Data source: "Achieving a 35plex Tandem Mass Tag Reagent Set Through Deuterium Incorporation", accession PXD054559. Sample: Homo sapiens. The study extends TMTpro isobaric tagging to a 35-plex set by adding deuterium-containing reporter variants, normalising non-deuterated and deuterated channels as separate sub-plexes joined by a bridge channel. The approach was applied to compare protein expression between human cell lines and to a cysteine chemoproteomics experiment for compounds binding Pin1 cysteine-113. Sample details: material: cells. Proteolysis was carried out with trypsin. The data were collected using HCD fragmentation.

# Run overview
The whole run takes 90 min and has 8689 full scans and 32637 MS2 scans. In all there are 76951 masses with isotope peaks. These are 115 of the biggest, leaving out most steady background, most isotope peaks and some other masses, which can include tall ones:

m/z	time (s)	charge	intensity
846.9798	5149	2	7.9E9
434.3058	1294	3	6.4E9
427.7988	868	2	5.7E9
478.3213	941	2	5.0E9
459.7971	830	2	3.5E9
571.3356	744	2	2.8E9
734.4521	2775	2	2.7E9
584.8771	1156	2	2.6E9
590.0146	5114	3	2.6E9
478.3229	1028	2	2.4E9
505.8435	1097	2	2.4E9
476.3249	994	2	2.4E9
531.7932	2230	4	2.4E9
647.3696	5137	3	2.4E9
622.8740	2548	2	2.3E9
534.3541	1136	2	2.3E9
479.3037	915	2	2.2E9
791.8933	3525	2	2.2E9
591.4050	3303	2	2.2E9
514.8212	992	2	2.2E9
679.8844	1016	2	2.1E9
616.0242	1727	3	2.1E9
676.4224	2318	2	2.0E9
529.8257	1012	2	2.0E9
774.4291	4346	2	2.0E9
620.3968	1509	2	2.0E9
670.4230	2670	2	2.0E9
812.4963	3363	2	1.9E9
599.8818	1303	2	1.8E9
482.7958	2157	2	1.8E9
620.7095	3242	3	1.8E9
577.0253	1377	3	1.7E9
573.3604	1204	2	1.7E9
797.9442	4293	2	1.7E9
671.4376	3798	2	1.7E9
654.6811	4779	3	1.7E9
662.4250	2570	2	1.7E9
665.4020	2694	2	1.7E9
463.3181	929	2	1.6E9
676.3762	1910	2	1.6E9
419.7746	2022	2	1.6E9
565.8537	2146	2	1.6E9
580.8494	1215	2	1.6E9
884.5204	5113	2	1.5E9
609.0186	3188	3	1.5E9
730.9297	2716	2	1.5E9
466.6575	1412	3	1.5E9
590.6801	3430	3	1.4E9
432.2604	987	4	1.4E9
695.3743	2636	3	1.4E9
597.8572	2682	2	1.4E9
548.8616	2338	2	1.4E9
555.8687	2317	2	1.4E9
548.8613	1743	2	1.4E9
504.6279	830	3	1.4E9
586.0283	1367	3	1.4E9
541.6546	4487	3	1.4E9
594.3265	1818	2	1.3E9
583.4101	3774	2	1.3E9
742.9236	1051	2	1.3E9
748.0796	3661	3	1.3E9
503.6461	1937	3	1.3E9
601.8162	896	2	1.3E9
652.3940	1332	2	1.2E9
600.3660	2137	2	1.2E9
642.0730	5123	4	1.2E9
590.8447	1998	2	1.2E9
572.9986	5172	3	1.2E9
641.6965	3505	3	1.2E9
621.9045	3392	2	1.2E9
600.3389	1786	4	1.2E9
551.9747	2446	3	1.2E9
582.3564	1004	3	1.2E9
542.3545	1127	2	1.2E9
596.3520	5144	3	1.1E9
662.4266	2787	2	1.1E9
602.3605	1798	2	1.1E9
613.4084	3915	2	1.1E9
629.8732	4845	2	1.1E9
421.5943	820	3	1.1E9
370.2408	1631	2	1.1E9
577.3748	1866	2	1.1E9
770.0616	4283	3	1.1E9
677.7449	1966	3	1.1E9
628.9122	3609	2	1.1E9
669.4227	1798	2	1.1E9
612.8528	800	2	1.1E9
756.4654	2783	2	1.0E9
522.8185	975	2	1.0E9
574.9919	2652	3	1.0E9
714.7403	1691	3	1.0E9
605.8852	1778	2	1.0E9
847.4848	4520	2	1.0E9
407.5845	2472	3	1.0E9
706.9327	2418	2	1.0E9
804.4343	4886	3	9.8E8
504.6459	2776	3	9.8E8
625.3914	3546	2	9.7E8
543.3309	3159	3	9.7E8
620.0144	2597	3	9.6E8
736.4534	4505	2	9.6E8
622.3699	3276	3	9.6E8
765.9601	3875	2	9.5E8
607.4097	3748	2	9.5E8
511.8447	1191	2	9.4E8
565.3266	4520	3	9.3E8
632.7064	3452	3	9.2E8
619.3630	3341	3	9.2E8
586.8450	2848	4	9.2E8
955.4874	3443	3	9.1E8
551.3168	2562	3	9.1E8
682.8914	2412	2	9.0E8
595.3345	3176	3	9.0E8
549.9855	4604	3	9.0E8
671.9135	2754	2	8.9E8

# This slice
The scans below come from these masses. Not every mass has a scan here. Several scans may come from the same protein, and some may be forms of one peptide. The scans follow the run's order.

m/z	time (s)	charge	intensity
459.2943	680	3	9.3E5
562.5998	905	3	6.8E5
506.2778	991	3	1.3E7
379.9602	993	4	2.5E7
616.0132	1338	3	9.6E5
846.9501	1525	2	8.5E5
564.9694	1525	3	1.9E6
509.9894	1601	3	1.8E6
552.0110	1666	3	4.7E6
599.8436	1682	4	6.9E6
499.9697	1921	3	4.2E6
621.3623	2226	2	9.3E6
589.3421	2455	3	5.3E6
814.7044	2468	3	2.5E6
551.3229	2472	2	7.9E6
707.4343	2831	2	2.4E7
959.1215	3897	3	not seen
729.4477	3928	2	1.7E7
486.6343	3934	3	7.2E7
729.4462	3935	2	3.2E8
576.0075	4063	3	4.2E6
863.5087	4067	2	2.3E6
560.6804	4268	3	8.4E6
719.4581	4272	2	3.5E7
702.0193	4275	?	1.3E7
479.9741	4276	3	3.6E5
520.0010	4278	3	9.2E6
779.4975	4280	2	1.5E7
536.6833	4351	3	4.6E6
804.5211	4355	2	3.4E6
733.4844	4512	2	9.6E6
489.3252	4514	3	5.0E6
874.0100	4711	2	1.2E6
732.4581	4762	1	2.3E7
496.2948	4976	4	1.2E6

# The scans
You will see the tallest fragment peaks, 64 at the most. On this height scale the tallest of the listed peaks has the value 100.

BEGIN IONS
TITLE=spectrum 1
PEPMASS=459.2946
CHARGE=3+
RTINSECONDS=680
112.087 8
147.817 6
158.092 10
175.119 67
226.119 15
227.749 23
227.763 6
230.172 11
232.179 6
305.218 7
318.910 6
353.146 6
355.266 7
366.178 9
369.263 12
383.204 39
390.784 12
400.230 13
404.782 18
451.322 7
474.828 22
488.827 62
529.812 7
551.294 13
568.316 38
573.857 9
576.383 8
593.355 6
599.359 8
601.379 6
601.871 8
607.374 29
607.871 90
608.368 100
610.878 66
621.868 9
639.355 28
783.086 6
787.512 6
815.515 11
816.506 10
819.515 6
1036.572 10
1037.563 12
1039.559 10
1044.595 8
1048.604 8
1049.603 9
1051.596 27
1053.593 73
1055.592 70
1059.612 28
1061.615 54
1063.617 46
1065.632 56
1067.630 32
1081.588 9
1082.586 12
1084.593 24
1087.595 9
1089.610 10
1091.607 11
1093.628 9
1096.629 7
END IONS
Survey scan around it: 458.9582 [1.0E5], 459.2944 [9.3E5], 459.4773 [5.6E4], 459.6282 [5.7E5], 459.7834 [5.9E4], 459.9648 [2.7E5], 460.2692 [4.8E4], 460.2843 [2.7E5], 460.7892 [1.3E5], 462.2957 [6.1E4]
Matched peaks: {"y1 +R": 175.119, "y3 +PQ": 400.230, "y5 +PA": 568.316, "y6 +A": 639.355, "b1^2 +[TMTpro]-K[TMTpro]": 369.263, "b2^2 +A": 404.782, "b4^2 +PA": 488.827, "b6^2 +PQ": 601.379, "y1-NH3": 158.092, "y3-NH3": 383.204, "y5-NH3": 551.294, "R-NH3 immonium": 112.087}
Shortlist:
1. [TMTpro]-K[TMTpro]APAPQR, probability 85%

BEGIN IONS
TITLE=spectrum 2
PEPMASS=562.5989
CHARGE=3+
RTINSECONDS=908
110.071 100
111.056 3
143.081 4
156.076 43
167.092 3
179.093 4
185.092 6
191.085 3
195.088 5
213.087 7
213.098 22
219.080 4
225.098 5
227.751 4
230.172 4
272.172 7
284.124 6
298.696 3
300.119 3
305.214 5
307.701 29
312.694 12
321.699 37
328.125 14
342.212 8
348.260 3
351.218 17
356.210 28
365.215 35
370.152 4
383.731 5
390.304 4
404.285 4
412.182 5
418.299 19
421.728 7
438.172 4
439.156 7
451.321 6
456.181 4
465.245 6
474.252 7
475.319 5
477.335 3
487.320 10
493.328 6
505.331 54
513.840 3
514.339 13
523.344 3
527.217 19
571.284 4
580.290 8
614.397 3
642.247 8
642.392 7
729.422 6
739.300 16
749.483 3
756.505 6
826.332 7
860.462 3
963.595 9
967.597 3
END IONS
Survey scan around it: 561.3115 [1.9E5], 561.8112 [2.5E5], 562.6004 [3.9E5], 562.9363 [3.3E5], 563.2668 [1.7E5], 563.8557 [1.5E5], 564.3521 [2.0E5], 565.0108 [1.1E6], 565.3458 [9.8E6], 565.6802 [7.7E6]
Matched peaks: {"y1 +H": 156.076, "y2 +G": 213.098, "y3 +D": 328.125, "y4 +Q": 456.181, "y5 +A": 527.217, "y6 +D": 642.247, "y7 +P": 739.300, "y7^2": 370.152, "y8 +S": 826.332, "b1 +[TMTpro]-L": 418.299, "b2 +S": 505.331, "b3 +H": 642.392, "b3^2": 321.699, "b4 +S": 729.422, "b4^2": 365.215, "b5 +M": 860.462, "b6^2 +S": 474.252, "b8^2 +PD": 580.290, "y2-H2O": 195.088, "y4-H2O": 438.172, "y4-NH3": 439.156, "b2-H2O": 487.320, "b3-H2O^2": 312.694, "b4-H2O^2": 356.210, "b5-H2O^2": 421.728, "b6-H2O^2": 465.245, "b8-H2O^2": 571.284, "a1": 390.304, "a2": 477.335, "a3": 614.397, "SP internal": 185.092, "SM-CO internal": 191.085, "PD internal": 213.087, "SM internal": 219.080, "SH internal": 225.098, "PDA internal": 284.124, "SPD internal": 300.119, "PDAQ internal": 412.182, "H immonium": 110.071, "tag ion": 305.214}
Shortlist:
1. [TMTpro]-LSHSMSPDAQDGH, probability 99%

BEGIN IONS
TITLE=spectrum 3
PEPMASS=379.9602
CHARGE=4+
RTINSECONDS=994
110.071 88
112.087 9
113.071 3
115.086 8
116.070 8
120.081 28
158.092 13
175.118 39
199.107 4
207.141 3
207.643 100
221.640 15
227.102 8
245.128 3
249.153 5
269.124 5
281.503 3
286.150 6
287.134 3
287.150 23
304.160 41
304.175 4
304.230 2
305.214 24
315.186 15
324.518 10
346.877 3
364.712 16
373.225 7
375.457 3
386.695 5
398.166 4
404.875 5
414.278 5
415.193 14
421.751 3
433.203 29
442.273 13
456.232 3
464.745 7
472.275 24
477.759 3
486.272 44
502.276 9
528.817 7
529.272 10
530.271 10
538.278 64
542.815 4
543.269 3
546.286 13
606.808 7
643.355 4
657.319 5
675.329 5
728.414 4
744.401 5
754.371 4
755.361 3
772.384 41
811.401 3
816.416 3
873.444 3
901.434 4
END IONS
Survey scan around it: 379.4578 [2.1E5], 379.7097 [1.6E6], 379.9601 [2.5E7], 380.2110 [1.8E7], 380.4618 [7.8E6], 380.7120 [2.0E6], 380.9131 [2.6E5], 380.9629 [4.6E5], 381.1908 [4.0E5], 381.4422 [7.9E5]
Matched peaks: {"y1 +R": 175.118, "y2 +E": 304.160, "y3 +E": 433.203, "y4 +L": 546.286, "y5 +E": 675.329, "y6 +P": 772.384, "y6^2": 386.695, "y7^2 +R": 464.745, "y8^2 +F": 538.278, "b1 +[TMTpro]-H": 442.273, "b1^2": 221.640, "b3^2 +FR": 373.225, "b3^3": 249.153, "b4^2 +P": 421.751, "b4^3": 281.503, "b5^2 +E": 486.272, "b5^3": 324.518, "b6^2 +L": 542.815, "y1-NH3": 158.092, "y2-H2O": 286.150, "y2-NH3": 287.134, "y3-H2O": 415.193, "y5-H2O": 657.319, "y6-H2O": 754.371, "y6-NH3": 755.361, "y7-NH3^2": 456.232, "b3-NH3": 728.414, "b3-NH3^2": 364.712, "b5-NH3^2": 477.759, "a1": 414.278, "precursor-H2O^4": 375.457, "PE-CO internal": 199.107, "PE internal": 227.102, "FR internal": 304.175, "FRPE internal": 530.271, "H immonium": 110.071, "R-NH3 immonium": 112.087, "F immonium": 120.081, "tag ion": 305.214}
Shortlist:
1. [TMTpro]-HFRPELEER, probability 99%

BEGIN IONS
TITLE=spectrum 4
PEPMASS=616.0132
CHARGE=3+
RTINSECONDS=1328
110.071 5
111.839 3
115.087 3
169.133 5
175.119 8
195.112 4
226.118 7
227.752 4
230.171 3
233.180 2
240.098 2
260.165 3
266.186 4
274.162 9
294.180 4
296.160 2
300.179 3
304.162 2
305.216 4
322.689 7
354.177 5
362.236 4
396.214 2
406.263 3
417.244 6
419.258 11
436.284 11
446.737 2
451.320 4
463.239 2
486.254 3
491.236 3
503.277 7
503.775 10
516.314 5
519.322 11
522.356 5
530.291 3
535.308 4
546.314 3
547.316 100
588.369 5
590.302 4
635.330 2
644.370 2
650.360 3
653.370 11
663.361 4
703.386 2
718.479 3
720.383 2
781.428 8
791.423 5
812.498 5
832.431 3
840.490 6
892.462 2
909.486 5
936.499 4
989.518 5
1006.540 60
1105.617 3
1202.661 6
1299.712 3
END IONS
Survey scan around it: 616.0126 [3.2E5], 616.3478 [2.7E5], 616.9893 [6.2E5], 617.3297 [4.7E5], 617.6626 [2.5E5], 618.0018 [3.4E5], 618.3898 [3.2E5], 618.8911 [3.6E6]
Matched peaks: {"y1 +R": 175.119, "y2 +E": 304.162, "y3 +L": 417.244, "y4 +V": 516.314, "y5 +H": 653.370, "y6 +Q": 781.428, "y7 +Q": 909.486, "y8 +P": 1006.540, "y8^2": 503.775, "y9 +V": 1105.617, "y10 +P": 1202.661, "y11 +P": 1299.712, "y11^2": 650.360, "b1 +[TMTpro]-G": 362.236, "b2 +G": 419.258, "b3 +Q": 547.316, "b4 +P": 644.370, "b6 +PV": 840.490, "y7-NH3": 892.462, "y7-NH3^2": 446.737, "y8-NH3": 989.518, "b3-NH3": 530.291, "a3": 519.322, "a6": 812.498, "PP internal": 195.112, "QP internal": 226.118, "PPV internal": 294.180, "PQQ internal": 354.177, "PQQH internal": 491.236, "PQQHV internal": 590.302, "PQQHVL internal": 703.386, "H immonium": 110.071, "tag ion": 305.216}
Shortlist:
1. [TMTpro]-GGQPPVPQQHVLER, probability 99%

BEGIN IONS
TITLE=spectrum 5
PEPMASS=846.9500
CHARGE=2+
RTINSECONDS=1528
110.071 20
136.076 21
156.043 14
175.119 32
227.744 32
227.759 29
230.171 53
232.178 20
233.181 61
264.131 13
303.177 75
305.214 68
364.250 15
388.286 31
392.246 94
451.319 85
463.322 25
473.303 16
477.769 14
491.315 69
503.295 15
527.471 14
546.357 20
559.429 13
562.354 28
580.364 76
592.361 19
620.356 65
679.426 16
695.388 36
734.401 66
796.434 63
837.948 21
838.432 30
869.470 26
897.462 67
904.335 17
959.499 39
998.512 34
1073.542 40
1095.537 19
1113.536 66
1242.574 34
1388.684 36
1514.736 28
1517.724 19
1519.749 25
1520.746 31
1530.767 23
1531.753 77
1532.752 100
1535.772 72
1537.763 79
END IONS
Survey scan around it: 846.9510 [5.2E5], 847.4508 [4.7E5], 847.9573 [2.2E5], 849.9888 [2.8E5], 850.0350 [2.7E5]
Matched peaks: {"y1 +K[TMTpro]": 451.319, "y2 +E": 580.364, "y3 +D": 695.388, "y4 +T": 796.434, "y5 +Y": 959.499, "y6 +N": 1073.542, "b1 +[TMTpro]-S": 392.246, "b2 +V": 491.315, "b3 +E": 620.356, "b4 +N": 734.401, "b5 +Y": 897.462, "b6 +T": 998.512, "b7 +D": 1113.536, "b8 +E": 1242.574, "y2-H2O": 562.354, "b2-H2O": 473.303, "a1": 364.250, "a2": 463.322, "a3": 592.361, "a5": 869.470, "precursor-H2O^2": 837.948, "precursor-NH3^2": 838.432, "Y immonium": 136.076, "tag ion": 305.214}
Shortlist:
1. [TMTpro]-SVENYTDEK[TMTpro], probability 99%

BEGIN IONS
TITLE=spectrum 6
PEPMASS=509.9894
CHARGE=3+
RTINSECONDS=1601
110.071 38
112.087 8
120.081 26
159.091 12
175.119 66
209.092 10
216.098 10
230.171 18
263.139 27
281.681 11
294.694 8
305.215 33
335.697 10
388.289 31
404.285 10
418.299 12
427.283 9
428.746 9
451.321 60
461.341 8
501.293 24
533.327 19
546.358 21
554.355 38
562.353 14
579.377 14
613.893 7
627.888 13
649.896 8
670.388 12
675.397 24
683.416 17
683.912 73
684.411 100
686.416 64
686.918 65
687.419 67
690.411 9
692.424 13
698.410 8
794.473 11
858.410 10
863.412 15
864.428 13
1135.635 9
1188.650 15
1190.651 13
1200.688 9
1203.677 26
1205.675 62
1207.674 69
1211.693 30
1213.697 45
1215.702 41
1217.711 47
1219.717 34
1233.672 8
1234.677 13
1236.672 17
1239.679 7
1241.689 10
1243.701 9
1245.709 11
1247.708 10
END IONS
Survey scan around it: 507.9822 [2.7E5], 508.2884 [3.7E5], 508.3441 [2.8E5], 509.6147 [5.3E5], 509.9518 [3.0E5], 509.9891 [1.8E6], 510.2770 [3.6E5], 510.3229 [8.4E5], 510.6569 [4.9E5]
Matched peaks: {"y1 +R": 175.119, "y4^2 +K[TMTpro]FV": 427.283, "b2 +[TMTpro]-QL": 546.358, "b3 +E": 675.397, "b4^2 +K[TMTpro]": 554.355, "b5^2 +F": 627.888, "R-NH3 immonium": 112.087, "F immonium": 120.081, "tag ion": 305.215}
Shortlist:
1. [TMTpro]-QLEK[TMTpro]FVR, probability 90%

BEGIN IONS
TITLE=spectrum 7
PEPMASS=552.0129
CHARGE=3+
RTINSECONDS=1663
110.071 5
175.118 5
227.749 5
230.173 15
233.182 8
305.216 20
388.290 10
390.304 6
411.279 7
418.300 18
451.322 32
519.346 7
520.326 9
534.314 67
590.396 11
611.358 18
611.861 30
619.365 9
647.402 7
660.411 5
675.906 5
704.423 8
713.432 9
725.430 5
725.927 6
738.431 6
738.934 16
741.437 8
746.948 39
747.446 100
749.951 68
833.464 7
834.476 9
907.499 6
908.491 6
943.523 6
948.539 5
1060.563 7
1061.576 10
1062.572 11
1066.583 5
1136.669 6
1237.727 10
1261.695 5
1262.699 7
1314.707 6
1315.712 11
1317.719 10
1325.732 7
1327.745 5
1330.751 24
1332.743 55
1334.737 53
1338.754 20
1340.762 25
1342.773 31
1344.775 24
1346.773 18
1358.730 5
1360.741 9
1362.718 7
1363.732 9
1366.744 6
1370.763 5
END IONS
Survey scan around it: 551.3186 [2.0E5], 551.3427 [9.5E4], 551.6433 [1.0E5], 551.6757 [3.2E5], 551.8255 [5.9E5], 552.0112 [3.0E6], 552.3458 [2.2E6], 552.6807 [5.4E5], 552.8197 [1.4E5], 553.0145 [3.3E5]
Matched peaks: {"y1 +K[TMTpro]": 451.322, "y4^2 +TLR": 411.279, "b1 +[TMTpro]-L": 418.300, "b2 +T": 519.346, "b3 +Q": 647.402, "b4 +G": 704.423, "b5 +E": 833.464, "y2-NH3": 590.396, "a1": 390.304, "tag ion": 305.216}
Shortlist:
1. [TMTpro]-LTQGETLRK[TMTpro], probability 90%

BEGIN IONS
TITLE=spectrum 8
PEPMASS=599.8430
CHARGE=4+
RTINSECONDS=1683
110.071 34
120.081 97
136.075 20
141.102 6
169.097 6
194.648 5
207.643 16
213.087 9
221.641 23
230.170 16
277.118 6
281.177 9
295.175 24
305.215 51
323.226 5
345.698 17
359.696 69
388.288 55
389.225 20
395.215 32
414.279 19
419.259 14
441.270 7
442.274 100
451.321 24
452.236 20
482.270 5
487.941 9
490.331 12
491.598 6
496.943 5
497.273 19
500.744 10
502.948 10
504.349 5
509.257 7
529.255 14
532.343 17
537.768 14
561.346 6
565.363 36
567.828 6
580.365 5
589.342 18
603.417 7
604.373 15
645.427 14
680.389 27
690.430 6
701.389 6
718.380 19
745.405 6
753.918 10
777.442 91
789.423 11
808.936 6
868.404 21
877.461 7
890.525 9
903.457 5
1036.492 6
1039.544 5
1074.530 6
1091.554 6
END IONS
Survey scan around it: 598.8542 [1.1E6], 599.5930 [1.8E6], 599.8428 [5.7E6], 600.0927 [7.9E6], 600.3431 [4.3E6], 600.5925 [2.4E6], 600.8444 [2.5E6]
Matched peaks: {"y1 +K[TMTpro]": 451.321, "y2 +N": 565.363, "y3 +D": 680.389, "y4 +P": 777.442, "y4^2": 389.225, "y5 +L": 890.525, "y7^2 +GK[TMTpro]": 690.430, "b1 +[TMTpro]-H": 442.274, "b1^2": 221.641, "b2 +F": 589.342, "b2^2": 295.175, "b3 +E": 718.380, "b3^2": 359.696, "b4 +A": 789.423, "b4^2": 395.215, "b5 +N": 903.457, "b5^2": 452.236, "b6^2 +N": 509.257, "b7 +G": 1074.530, "b7^2": 537.768, "b8^2 +K[TMTpro]": 753.918, "b8^3": 502.948, "b6-NH3^2": 500.744, "b7-NH3^2": 529.255, "b8-NH3^2": 745.405, "a1": 414.279, "a2": 561.346, "PD internal": 213.087, "FE internal": 277.118, "GK[TMTpro] internal": 490.331, "GK[TMTpro]L internal": 603.417, "NGK[TMTpro] internal": 604.373, "H immonium": 110.071, "F immonium": 120.081, "tag ion": 305.215}
Shortlist:
1. [TMTpro]-HFEANNGK[TMTpro]LPDNK[TMTpro], probability 99%

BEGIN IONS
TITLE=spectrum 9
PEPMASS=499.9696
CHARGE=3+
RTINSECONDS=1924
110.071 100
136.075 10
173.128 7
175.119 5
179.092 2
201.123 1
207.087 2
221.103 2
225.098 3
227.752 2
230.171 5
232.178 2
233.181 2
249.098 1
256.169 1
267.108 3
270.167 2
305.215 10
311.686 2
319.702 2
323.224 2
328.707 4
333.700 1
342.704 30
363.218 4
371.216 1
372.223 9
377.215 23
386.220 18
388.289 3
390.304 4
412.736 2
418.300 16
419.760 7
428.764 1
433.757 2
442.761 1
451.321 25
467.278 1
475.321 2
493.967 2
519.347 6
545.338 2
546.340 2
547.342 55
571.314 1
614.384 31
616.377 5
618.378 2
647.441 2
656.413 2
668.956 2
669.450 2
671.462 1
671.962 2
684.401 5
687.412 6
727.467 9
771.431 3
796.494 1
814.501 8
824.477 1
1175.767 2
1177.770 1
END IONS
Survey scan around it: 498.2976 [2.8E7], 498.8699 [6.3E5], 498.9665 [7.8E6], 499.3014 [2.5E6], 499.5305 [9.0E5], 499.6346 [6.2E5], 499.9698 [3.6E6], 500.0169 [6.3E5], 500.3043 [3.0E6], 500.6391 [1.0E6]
Matched peaks: {"y1 +K[TMTpro]": 451.321, "y2 +Y": 614.384, "y3 +L": 727.467, "y4 +S": 814.501, "b1 +[TMTpro]-L": 418.300, "b2 +E": 547.342, "b3 +H": 684.401, "b3^2": 342.704, "b4 +S": 771.431, "b4^2": 386.220, "b5^2 +L": 442.761, "y4-H2O": 796.494, "y5-H2O^2": 467.278, "b3-H2O^2": 333.700, "b4-H2O^2": 377.215, "b5-H2O^2": 433.757, "a1": 390.304, "a2": 519.347, "a3": 656.413, "precursor-H2O^3": 493.967, "SL-CO internal": 173.128, "SL internal": 201.123, "HS-H2O internal": 207.087, "HS internal": 225.098, "EH-H2O internal": 249.098, "EH internal": 267.108, "H immonium": 110.071, "Y immonium": 136.075, "tag ion": 305.215}
Shortlist:
1. [TMTpro]-LEHSLYK[TMTpro], probability 85%

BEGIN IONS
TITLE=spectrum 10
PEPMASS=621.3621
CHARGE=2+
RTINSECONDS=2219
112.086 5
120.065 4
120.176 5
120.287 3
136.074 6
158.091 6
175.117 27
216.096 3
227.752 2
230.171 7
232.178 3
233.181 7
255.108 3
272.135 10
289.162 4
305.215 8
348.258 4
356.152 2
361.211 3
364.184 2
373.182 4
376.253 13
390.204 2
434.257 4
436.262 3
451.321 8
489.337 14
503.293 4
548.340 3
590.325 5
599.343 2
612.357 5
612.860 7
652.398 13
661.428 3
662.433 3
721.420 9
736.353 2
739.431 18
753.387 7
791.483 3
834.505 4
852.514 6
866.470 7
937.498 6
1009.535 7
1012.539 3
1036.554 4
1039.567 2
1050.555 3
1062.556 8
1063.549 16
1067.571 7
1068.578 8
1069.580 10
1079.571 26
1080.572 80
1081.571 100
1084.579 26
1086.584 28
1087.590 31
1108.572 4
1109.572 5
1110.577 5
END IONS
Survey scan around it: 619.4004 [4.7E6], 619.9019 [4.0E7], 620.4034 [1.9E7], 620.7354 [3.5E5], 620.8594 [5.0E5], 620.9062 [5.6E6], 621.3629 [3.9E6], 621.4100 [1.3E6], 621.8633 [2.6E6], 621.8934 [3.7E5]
Matched peaks: {"y1 +R": 175.117, "y2 +N": 289.162, "y3 +T": 390.204, "y4 +L": 503.293, "y5 +S": 590.325, "y6 +Y": 753.387, "y7 +L": 866.470, "b1 +[TMTpro]-A": 376.253, "b2 +L": 489.337, "b3 +Y": 652.398, "b4 +S": 739.431, "b5 +L": 852.514, "y1-NH3": 158.091, "y2-NH3": 272.135, "y3-NH3": 373.182, "y6-NH3": 736.353, "b4-H2O": 721.420, "b5-H2O": 834.505, "a1": 348.258, "precursor-H2O^2": 612.357, "LYS internal": 364.184, "R-NH3 immonium": 112.086, "Y immonium": 136.074, "tag ion": 305.215, "precursor-H2O^2 isotope": 612.860}
Shortlist:
1. [TMTpro]-ALYSLTNR, probability 99%

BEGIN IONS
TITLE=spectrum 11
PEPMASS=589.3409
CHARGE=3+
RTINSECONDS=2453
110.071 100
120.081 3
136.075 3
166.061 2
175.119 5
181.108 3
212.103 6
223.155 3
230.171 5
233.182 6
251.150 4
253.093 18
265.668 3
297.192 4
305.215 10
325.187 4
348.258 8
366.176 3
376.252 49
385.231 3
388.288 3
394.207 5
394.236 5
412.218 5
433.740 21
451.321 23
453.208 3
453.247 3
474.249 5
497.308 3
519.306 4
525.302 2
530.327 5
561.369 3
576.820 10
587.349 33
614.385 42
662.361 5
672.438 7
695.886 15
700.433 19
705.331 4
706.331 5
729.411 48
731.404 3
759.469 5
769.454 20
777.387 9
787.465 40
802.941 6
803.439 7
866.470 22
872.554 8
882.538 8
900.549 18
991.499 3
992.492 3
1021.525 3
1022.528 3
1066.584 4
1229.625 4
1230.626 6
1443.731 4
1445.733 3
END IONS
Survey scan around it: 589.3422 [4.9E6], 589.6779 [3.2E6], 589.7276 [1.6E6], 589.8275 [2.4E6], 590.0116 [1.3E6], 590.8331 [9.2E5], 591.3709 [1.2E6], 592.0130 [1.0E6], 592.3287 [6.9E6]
Matched peaks: {"y1 +K[TMTpro]": 451.321, "y2 +Y": 614.385, "y3 +D": 729.411, "y4 +H": 866.470, "y4^2": 433.740, "y6 +SL": 1066.584, "y10^2": 695.886, "b1 +[TMTpro]-A": 376.252, "b3 +PG": 530.327, "b4 +G": 587.349, "b5 +L": 700.433, "b6 +S": 787.465, "b7 +L": 900.549, "b8^2 +H": 519.306, "b9^2 +D": 576.820, "b6-H2O": 769.454, "b7-H2O": 882.538, "a1": 348.258, "a5": 672.438, "a6": 759.469, "a7": 872.554, "PGG internal": 212.103, "LH-CO internal": 223.155, "LH internal": 251.150, "HD internal": 253.093, "PGGL internal": 325.187, "LHD internal": 366.176, "PGGLS internal": 412.218, "SLHD internal": 453.208, "PGGLSL internal": 525.302, "H immonium": 110.071, "Y immonium": 136.075, "tag ion": 305.215}
Shortlist:
1. [TMTpro]-APGGLSLHDYK[TMTpro], probability 99%

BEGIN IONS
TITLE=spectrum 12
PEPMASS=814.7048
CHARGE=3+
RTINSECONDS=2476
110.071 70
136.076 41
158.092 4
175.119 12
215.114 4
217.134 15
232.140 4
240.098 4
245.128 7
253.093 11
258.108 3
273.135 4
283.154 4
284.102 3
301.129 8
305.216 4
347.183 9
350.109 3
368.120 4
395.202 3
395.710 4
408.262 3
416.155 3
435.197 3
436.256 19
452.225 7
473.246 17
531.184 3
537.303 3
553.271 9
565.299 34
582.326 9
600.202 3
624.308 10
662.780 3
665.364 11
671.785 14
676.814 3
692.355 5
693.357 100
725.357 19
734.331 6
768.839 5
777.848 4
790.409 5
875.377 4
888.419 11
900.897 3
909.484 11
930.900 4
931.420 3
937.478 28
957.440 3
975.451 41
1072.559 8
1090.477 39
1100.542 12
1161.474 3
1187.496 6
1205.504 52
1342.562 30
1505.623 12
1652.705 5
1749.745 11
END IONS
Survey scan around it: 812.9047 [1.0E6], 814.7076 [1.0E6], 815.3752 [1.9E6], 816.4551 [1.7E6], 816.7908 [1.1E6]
Matched peaks: {"y1 +R": 175.119, "y2 +G": 232.140, "y3 +Y": 395.202, "y4 +G": 452.225, "y5 +T": 553.271, "y6 +A": 624.308, "y7 +T": 725.357, "y8 +Y": 888.419, "y9 +S": 975.451, "y10 +D": 1090.477, "y11 +D": 1205.504, "y12 +H": 1342.562, "y12^2": 671.785, "y13 +Y": 1505.623, "y14 +F": 1652.705, "y15 +P": 1749.745, "y15^2": 875.377, "b1 +[TMTpro]-M": 436.256, "b2 +E": 565.299, "b3 +Q": 693.357, "b4 +P": 790.409, "b5 +F": 937.478, "b6 +Y": 1100.542, "b8^2 +HD": 676.814, "b9^2 +D": 734.331, "b10^2 +S": 777.848, "y1-NH3": 158.092, "y2-NH3": 215.114, "y4-NH3": 435.197, "y9-H2O": 957.440, "y11-H2O": 1187.496, "y12-H2O^2": 662.780, "y16-NH3^2": 930.900, "b10-H2O^2": 768.839, "b12-H2O^2": 900.897, "a1": 408.262, "a2": 537.303, "a3": 665.364, "a5": 909.484, "PF-CO internal": 217.134, "EQ-H2O internal": 240.098, "PF internal": 245.128, "HD internal": 253.093, "EQ internal": 258.108, "YH-CO internal": 273.135, "YH internal": 301.129, "HDD internal": 368.120, "YHD internal": 416.155, "YHDD internal": 531.184, "H immonium": 110.071, "Y immonium": 136.076, "tag ion": 305.216}
Shortlist:
1. [TMTpro]-MEQPFYHDDSYTATGYGR, probability 99%

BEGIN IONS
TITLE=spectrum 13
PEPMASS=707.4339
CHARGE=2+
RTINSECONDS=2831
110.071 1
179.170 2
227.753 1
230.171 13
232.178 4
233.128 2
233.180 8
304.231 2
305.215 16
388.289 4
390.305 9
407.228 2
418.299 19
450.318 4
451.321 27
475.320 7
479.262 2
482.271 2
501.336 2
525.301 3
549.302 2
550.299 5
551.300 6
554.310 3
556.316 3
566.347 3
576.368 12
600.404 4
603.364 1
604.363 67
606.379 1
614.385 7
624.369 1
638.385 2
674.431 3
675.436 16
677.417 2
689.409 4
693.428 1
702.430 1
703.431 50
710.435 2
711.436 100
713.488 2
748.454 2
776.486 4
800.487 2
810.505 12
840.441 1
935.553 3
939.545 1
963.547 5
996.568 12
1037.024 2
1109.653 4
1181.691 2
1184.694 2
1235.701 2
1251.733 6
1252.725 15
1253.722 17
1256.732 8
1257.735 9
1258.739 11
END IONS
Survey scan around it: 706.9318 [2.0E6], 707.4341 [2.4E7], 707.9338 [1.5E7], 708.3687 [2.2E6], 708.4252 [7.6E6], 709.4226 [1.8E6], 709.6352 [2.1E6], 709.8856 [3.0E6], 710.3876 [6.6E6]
Matched peaks: {"y1 +K[TMTpro]": 451.321, "y2 +Y": 614.385, "y3 +P": 711.436, "y4 +V": 810.505, "y5 +E": 939.545, "y6 +G": 996.568, "b1 +[TMTpro]-L": 418.299, "b2 +G": 475.320, "b3 +E": 604.363, "b4 +V": 703.431, "b5 +P": 800.487, "b6 +Y": 963.547, "y3-H2O": 693.428, "a1": 390.305, "a3": 576.368, "a4": 675.436, "a6": 935.553, "tag ion": 305.215}
Shortlist:
1. [TMTpro]-LGEVPYK[TMTpro], probability 99%

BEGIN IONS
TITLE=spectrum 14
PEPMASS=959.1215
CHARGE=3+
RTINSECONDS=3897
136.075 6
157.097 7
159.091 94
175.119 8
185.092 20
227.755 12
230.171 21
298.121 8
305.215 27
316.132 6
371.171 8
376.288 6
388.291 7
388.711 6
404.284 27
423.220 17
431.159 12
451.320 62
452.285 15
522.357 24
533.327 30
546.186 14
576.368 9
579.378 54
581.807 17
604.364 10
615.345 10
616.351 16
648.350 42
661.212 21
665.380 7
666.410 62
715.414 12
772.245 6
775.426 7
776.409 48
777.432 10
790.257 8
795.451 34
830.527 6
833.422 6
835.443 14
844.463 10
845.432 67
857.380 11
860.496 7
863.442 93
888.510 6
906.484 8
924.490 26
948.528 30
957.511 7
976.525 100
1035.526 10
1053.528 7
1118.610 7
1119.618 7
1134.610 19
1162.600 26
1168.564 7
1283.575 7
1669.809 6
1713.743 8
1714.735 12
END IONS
Matched peaks: {"y1 +K[TMTpro]": 451.320, "y2 +A": 522.357, "y3 +G": 579.378, "y4 +S": 666.410, "y5 +E": 795.451, "y6 +E": 924.490, "y7 +E": 1053.528, "y8 +D": 1168.564, "y13": 1713.743, "y13^2": 857.380, "b1 +[TMTpro]-V": 404.284, "b2 +E": 533.327, "b3 +D": 648.350, "b4 +Q": 776.409, "b5 +S": 863.442, "b6 +I": 976.525, "b7 +W": 1162.600, "y5-H2O": 777.432, "y6-H2O": 906.484, "y7-H2O": 1035.526, "b5-H2O": 845.432, "a1": 376.288, "a5": 835.443, "a6": 948.528, "a7": 1134.610, "PS-CO internal": 157.097, "PS internal": 185.092, "PSM-H2O internal": 298.121, "PSM internal": 316.132, "WPS internal": 371.171, "PSMD internal": 431.159, "PSMDD internal": 546.186, "PSMDDD internal": 661.212, "W immonium": 159.091, "tag ion": 305.215, "y13 isotope": 1714.735}
Shortlist:
1. [TMTpro]-VEDQSIWPSMDDDEEESGAK[TMTpro], probability 99%

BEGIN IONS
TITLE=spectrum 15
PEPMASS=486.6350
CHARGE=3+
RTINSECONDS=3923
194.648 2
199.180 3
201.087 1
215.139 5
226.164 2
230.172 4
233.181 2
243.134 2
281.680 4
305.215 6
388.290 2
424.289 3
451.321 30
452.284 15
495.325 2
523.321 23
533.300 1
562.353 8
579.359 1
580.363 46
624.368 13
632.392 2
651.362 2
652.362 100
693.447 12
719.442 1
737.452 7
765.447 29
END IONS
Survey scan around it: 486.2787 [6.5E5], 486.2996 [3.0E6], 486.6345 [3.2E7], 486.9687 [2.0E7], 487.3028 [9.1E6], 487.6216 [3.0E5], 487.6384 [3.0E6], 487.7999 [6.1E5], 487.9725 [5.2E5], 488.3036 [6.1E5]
Matched peaks: {"y1 +K[TMTpro]": 451.321, "y1^2": 226.164, "y2 +E": 580.363, "y3 +I": 693.447, "b1 +[TMTpro]-F": 452.284, "b2 +A": 523.321, "b3 +E": 652.362, "b4 +I": 765.447, "y2-H2O": 562.353, "y2-H2O^2": 281.680, "a1": 424.289, "a2": 495.325, "a3": 624.368, "a4": 737.452, "AE internal": 201.087, "EI-CO internal": 215.139, "EI internal": 243.134, "tag ion": 305.215}
Shortlist:
1. [TMTpro]-FAEIIEK[TMTpro], probability 99%

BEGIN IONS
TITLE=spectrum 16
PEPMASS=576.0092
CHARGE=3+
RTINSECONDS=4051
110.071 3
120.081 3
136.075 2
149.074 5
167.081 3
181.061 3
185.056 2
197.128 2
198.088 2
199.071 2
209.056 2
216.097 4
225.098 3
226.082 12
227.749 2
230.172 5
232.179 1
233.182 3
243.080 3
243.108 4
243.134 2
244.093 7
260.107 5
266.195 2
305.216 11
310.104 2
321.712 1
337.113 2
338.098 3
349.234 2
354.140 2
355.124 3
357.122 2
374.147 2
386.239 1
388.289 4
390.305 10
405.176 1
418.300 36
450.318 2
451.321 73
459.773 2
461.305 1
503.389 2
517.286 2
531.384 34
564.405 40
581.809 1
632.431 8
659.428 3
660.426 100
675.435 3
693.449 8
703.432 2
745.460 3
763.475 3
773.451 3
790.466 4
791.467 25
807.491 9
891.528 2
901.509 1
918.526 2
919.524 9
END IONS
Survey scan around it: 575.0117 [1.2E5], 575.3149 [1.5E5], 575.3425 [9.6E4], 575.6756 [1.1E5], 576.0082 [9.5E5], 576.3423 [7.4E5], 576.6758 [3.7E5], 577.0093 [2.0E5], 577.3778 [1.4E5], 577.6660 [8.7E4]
Matched peaks: {"y1 +K[TMTpro]": 451.321, "y2 +L": 564.405, "y3 +E": 693.449, "y4 +N": 807.491, "b1 +[TMTpro]-I": 418.300, "b2 +L": 531.384, "b3 +E": 660.426, "b4 +M": 791.467, "b5 +Q": 919.524, "y3-H2O": 675.435, "y4-NH3": 790.466, "y5-NH3": 918.526, "b4-H2O": 773.451, "b5-H2O": 901.509, "a1": 390.305, "a2": 503.389, "a3": 632.431, "a4": 763.475, "a5": 891.528, "NE-CO internal": 216.097, "NE-H2O internal": 226.082, "QN internal": 243.108, "LE internal": 243.134, "NE internal": 244.093, "MQ internal": 260.107, "MQN internal": 374.147, "tag ion": 305.216}
Shortlist:
1. [TMTpro]-ILEMQNELK[TMTpro], probability 99%

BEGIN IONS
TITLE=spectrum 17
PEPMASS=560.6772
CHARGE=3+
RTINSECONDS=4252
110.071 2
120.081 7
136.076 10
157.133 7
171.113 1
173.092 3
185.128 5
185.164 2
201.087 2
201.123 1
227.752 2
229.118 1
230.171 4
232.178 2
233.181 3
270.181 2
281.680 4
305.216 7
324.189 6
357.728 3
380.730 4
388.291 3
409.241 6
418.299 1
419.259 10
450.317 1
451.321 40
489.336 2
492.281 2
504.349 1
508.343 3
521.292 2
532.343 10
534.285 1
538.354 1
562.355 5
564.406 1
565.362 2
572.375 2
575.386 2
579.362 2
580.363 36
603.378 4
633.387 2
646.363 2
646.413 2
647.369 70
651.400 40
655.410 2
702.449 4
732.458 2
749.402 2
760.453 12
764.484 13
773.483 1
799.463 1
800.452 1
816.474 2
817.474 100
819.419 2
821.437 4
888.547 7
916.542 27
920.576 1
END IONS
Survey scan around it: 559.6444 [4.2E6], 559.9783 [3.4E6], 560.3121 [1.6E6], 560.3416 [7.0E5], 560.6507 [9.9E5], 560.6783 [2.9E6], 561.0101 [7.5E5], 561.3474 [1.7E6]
Matched peaks: {"y1 +K[TMTpro]": 451.321, "y2 +E": 580.363, "y3 +A": 651.400, "y4 +L": 764.484, "y6 +GV": 920.576, "b1 +[TMTpro]-N": 419.259, "b2 +L": 532.343, "b3 +D": 647.369, "b4 +I": 760.453, "b5 +G": 817.474, "b6 +V": 916.542, "y2-H2O": 562.355, "y2-H2O^2": 281.680, "y3-H2O": 633.387, "b5-H2O": 799.463, "b5-NH3": 800.452, "a2": 504.349, "a4": 732.458, "a6": 888.547, "LA-CO internal": 157.133, "IG internal": 171.113, "AE-CO internal": 173.092, "LA internal": 185.128, "AE internal": 201.087, "LD-CO internal": 201.123, "LD internal": 229.118, "IGV internal": 270.181, "tag ion": 305.216}
Shortlist:
1. [TMTpro]-NLDIGVLAEK[TMTpro], probability 99%

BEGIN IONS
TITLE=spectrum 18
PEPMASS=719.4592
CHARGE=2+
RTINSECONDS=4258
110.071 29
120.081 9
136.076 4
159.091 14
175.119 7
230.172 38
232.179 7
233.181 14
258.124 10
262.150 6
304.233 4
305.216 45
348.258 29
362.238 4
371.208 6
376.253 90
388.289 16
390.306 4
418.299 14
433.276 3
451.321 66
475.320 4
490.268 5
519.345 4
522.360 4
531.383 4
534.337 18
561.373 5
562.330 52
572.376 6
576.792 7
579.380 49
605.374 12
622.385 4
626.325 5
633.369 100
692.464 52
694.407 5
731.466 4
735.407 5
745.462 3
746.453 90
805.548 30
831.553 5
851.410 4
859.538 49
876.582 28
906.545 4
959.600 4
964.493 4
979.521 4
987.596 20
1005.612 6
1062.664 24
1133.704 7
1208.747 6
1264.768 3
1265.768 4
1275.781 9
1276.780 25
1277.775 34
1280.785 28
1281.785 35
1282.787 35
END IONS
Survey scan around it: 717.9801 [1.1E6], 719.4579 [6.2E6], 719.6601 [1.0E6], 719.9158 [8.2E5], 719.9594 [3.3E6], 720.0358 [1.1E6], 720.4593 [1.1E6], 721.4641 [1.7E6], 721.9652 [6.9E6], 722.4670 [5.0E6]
Matched peaks: {"y1 +K[TMTpro]": 451.321, "y2 +Q": 579.380, "y3 +L": 692.464, "y4 +L": 805.548, "y5 +A": 876.582, "y6 +W": 1062.664, "b1 +[TMTpro]-A": 376.253, "b2 +W": 562.330, "b3 +A": 633.369, "b4 +L": 746.453, "b5 +L": 859.538, "b6 +Q": 987.596, "y2-H2O": 561.373, "a1": 348.258, "a2": 534.337, "a3": 605.374, "a6": 959.600, "WA internal": 258.124, "WAL internal": 371.208, "W immonium": 159.091, "tag ion": 305.216}
Shortlist:
1. [TMTpro]-AWALLQK[TMTpro], probability 99%

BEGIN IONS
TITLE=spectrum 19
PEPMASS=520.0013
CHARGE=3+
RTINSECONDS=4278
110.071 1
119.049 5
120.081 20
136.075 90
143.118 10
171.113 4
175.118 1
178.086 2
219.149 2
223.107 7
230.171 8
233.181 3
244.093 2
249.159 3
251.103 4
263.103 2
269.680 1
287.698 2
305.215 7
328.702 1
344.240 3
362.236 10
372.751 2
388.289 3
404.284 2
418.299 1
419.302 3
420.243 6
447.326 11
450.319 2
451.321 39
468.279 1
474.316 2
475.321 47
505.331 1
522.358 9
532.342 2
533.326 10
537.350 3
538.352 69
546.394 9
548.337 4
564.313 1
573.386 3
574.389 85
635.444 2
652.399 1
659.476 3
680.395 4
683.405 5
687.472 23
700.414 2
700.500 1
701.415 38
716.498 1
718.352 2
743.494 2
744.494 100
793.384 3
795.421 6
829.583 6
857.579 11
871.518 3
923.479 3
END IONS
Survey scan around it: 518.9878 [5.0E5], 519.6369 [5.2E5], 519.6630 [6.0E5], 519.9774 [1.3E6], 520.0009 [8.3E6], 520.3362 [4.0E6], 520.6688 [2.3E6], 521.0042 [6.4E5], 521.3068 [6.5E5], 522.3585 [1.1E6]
Matched peaks: {"y1 +K[TMTpro]": 451.321, "y2 +S": 538.352, "y2^2": 269.680, "y3 +Y": 701.415, "y5 +GI": 871.518, "b1 +[TMTpro]-G": 362.236, "b2 +L": 475.321, "b3 +V": 574.389, "b4 +L": 687.472, "b5 +G": 744.494, "b6 +I": 857.579, "y3-H2O": 683.405, "a2": 447.326, "a3": 546.394, "a4": 659.476, "a5": 716.498, "a6": 829.583, "LG-CO internal": 143.118, "LG internal": 171.113, "YS-CO internal": 223.107, "YS internal": 251.103, "Y immonium": 136.075, "tag ion": 305.215}
Shortlist:
1. [TMTpro]-GLVLGIYSK[TMTpro], probability 99%
Probably mixed in: [TMTpro]-DIFDQLAK[TMTpro]/3 at m/z 519.98, with y2 522.358, b2 533.326, y3 635.444, b3 680.395, b4 795.421, b5 923.479

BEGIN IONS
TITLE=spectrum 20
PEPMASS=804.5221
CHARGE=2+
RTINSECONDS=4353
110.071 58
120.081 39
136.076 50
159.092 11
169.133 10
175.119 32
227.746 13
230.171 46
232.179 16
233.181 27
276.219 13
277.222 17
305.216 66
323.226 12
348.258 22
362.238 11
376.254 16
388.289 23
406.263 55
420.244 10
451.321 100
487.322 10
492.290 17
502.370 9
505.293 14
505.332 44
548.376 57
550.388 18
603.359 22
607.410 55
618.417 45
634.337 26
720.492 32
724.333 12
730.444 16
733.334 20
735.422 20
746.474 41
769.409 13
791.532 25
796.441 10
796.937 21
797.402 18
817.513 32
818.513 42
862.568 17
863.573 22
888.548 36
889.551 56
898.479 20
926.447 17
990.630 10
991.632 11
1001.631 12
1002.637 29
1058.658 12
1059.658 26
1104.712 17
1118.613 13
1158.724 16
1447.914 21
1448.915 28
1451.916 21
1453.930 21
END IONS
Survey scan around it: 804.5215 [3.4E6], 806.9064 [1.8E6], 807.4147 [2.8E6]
Matched peaks: {"y1 +K[TMTpro]": 451.321, "y2 +V": 550.388, "y3 +G": 607.410, "y4 +L": 720.492, "y5 +A": 791.532, "y6 +A": 862.568, "y7 +Q": 990.630, "b1 +[TMTpro]-T": 406.263, "b2 +V": 505.332, "b3 +L": 618.417, "b4 +Q": 746.474, "b5 +A": 817.513, "b6 +A": 888.548, "b7 +L": 1001.631, "b8 +G": 1058.658, "b2-H2O": 487.322, "tag ion": 305.216, "y7 isotope": 991.632}
Shortlist:
1. [TMTpro]-TVLQAALGVK[TMTpro], probability 99%

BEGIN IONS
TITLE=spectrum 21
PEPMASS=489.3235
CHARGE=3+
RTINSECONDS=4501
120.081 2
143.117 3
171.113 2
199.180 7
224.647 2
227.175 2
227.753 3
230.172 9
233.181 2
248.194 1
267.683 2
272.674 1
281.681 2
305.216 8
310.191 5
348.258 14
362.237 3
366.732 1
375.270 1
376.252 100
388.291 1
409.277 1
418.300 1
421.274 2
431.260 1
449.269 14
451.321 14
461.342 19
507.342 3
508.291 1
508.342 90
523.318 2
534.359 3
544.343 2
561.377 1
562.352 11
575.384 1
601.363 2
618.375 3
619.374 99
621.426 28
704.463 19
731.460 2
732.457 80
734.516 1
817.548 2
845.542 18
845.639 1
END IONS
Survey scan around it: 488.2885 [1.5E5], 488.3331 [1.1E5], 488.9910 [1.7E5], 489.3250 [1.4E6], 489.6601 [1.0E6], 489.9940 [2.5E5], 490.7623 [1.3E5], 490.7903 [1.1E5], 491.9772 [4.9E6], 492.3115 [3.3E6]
Matched peaks: {"y1 +K[TMTpro]": 451.321, "y2 +G": 508.342, "y3 +L": 621.426, "y4 +L": 734.516, "b1 +[TMTpro]-G": 362.237, "b2 +S": 449.269, "b3 +I": 562.352, "b4 +G": 619.374, "b5 +L": 732.457, "b6 +L": 845.542, "b2-H2O": 431.260, "b3-H2O": 544.343, "b4-H2O": 601.363, "a2": 421.274, "a3": 534.359, "a5": 704.463, "a6": 817.548, "IG-CO internal": 143.117, "IG internal": 171.113, "LL-CO internal": 199.180, "LL internal": 227.175, "tag ion": 305.216}
Shortlist:
1. [TMTpro]-GSIGLLLGK[TMTpro], probability 99%

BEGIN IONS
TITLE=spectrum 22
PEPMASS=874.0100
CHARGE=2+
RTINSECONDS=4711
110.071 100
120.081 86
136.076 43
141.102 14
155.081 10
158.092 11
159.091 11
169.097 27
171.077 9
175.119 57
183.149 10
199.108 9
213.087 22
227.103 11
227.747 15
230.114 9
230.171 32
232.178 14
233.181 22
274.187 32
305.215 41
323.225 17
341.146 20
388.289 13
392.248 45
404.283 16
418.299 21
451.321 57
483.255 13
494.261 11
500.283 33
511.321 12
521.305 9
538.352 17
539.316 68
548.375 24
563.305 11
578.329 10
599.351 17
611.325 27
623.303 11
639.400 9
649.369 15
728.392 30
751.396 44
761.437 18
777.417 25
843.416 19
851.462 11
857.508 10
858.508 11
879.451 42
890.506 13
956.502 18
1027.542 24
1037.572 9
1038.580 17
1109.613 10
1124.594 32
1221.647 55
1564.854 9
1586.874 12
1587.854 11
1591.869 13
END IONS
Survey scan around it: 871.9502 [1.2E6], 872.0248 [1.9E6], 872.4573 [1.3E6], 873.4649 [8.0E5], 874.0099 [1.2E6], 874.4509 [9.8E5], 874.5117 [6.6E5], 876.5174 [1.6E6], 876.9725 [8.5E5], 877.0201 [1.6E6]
Matched peaks: {"y1 +K[TMTpro]": 451.321, "y2 +S": 538.352, "y3 +T": 639.400, "y5 +FA": 857.508, "b1 +[TMTpro]-S": 392.248, "b2 +W": 578.329, "b3 +A": 649.369, "b4 +Q": 777.417, "b5 +I": 890.506, "b6 +F": 1037.572, "F immonium": 120.081, "W immonium": 159.091, "tag ion": 305.215}
Shortlist:
1. [TMTpro]-SWAQIFATSK[TMTpro], probability 99%
Probably mixed in: [TMTpro]-SFPDQFSTGEPPALDEVPEVR/3 at m/z 874.44, with y1 175.119, y2 274.187, y4 500.283, b2 539.316, y5 599.351, y6 728.392, b4 751.396, y7 843.416, b5 879.451, y8 956.502, y9 1027.542, y10 1124.594, y11 1221.647

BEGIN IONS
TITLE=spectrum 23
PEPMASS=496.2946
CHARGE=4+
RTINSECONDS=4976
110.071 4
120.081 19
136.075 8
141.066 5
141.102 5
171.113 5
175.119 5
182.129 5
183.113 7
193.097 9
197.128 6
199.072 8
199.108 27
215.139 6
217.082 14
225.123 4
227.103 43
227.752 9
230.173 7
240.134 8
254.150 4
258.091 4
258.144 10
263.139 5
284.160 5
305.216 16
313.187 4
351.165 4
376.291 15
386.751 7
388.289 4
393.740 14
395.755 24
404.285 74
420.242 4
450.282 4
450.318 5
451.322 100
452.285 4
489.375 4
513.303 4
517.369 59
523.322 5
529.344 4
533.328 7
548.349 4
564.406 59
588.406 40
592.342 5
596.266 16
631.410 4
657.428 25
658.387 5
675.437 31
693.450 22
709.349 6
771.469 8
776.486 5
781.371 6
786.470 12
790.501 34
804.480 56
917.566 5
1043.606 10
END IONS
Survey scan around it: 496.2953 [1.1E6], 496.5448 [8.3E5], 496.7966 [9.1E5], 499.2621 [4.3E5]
Matched peaks: {"y1 +K[TMTpro]": 451.322, "y2 +L": 564.406, "y3 +E": 693.450, "y4 +P": 790.501, "y4^2": 395.755, "b1 +[TMTpro]-V": 404.285, "b2 +I": 517.369, "b3 +A": 588.406, "b4 +S": 675.437, "b5 +E": 804.480, "b6 +L": 917.566, "y4-H2O^2": 386.751, "b4-H2O": 657.428, "b5-H2O": 786.470, "b8-H2O": 1043.606, "a1": 376.291, "a2": 489.375, "a5": 776.486, "LG internal": 171.113, "SE-H2O internal": 199.072, "PE-CO internal": 199.108, "SE internal": 217.082, "PE internal": 227.103, "LGS-H2O internal": 240.134, "LGS internal": 258.144, "tag ion": 305.216}
Shortlist:
1. [TMTpro]-VIASELGSMPELK[TMTpro], probability 99%

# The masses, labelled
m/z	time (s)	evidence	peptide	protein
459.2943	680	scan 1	[TMTpro]-K[TMTpro]APAPQR	XPC
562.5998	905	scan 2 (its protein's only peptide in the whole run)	[TMTpro]-LSHSMSPDAQDGH	COBLL1 (rests on one peptide)
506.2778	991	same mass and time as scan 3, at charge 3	[TMTpro]-HFRPELEER	NDUFV1
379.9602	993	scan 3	[TMTpro]-HFRPELEER	NDUFV1
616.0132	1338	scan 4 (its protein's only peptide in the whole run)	[TMTpro]-GGQPPVPQQHVLER	ZC3H3 (rests on one peptide)
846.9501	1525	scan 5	[TMTpro]-SVENYTDEK[TMTpro]	BICD1
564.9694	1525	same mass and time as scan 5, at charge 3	[TMTpro]-SVENYTDEK[TMTpro]	BICD1
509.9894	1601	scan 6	[TMTpro]-QLEK[TMTpro]FVR	DHCR24
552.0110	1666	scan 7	[TMTpro]-LTQGETLRK[TMTpro]	DHCR24
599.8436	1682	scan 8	[TMTpro]-HFEANNGK[TMTpro]LPDNK[TMTpro]	LARS1
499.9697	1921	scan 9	[TMTpro]-LEHSLYK[TMTpro]	-
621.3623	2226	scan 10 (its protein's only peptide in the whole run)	[TMTpro]-ALYSLTNR	LDAH (rests on one peptide)
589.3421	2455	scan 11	[TMTpro]-APGGLSLHDYK[TMTpro]	JUNB
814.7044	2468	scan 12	[TMTpro]-MEQPFYHDDSYTATGYGR	JUNB
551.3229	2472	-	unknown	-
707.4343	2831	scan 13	[TMTpro]-LGEVPYK[TMTpro]	XPC
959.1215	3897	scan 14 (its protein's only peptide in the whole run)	[TMTpro]-VEDQSIWPSMDDDEEESGAK[TMTpro]	TMEM115 (rests on one peptide)
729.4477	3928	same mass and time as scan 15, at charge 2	[TMTpro]-FAEIIEK[TMTpro]	LAP3
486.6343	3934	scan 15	[TMTpro]-FAEIIEK[TMTpro]	LAP3
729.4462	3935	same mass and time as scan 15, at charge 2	[TMTpro]-FAEIIEK[TMTpro]	LAP3
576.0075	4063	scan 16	[TMTpro]-ILEMQNELK[TMTpro]	BICD1
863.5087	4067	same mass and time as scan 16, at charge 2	[TMTpro]-ILEMQNELK[TMTpro]	BICD1
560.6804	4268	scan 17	[TMTpro]-NLDIGVLAEK[TMTpro]	MMS22L
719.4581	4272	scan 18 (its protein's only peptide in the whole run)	[TMTpro]-AWALLQK[TMTpro]	COASY (rests on one peptide)
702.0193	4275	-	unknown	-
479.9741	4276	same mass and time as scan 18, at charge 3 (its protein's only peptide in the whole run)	[TMTpro]-AWALLQK[TMTpro]	COASY (rests on one peptide)
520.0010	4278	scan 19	[TMTpro]-GLVLGIYSK[TMTpro]	LAP3
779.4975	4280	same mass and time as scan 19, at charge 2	[TMTpro]-GLVLGIYSK[TMTpro]	LAP3
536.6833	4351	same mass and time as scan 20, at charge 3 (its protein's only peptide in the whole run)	[TMTpro]-TVLQAALGVK[TMTpro]	ALS2 (rests on one peptide)
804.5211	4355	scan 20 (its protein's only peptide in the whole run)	[TMTpro]-TVLQAALGVK[TMTpro]	ALS2 (rests on one peptide)
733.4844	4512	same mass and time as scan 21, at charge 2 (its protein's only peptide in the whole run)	[TMTpro]-GSIGLLLGK[TMTpro]	AMOTL1 (rests on one peptide)
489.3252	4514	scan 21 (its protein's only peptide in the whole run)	[TMTpro]-GSIGLLLGK[TMTpro]	AMOTL1 (rests on one peptide)
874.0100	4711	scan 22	[TMTpro]-SWAQIFATSK[TMTpro]	MMS22L
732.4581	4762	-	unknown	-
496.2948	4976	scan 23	[TMTpro]-VIASELGSMPELK[TMTpro]	LARS1

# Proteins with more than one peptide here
- Scans 1 and 13: 2 peptides of DNA repair protein complementing XP-C cells (XPC, Q01831). These scans cover residues 469-475 and 699-705 of its 940 residues.
- Scans 5 and 16: 2 peptides of Protein bicaudal D homolog 1 (BICD1, Q96G01). These scans cover residues 109-117 and 444-452 of its 975 residues.
- Scans 6 and 7: 2 peptides of Delta(24)-sterol reductase (DHCR24, Q15392). These scans cover residues 368-376 and 456-462 of its 516 residues.
- Scans 8 and 23: 2 peptides of Leucine--tRNA ligase, cytoplasmic (LARS1, Q9P2J5). These scans cover residues 958-983 of its 1176 residues.
- Scans 11 and 12: 2 peptides of Transcription factor JunB (JUNB, P17275). These scans cover residues 5-33 of its 347 residues.
- Scans 15 and 19: 2 peptides of Cytosol aminopeptidase (LAP3, P28838). These scans cover residues 35-43 and 215-221 of its 519 residues.
- Scans 17 and 22: 2 peptides of Protein MMS22-like (MMS22L, Q6ZRQ5). These scans cover residues 585-594 and 952-961 of its 1243 residues.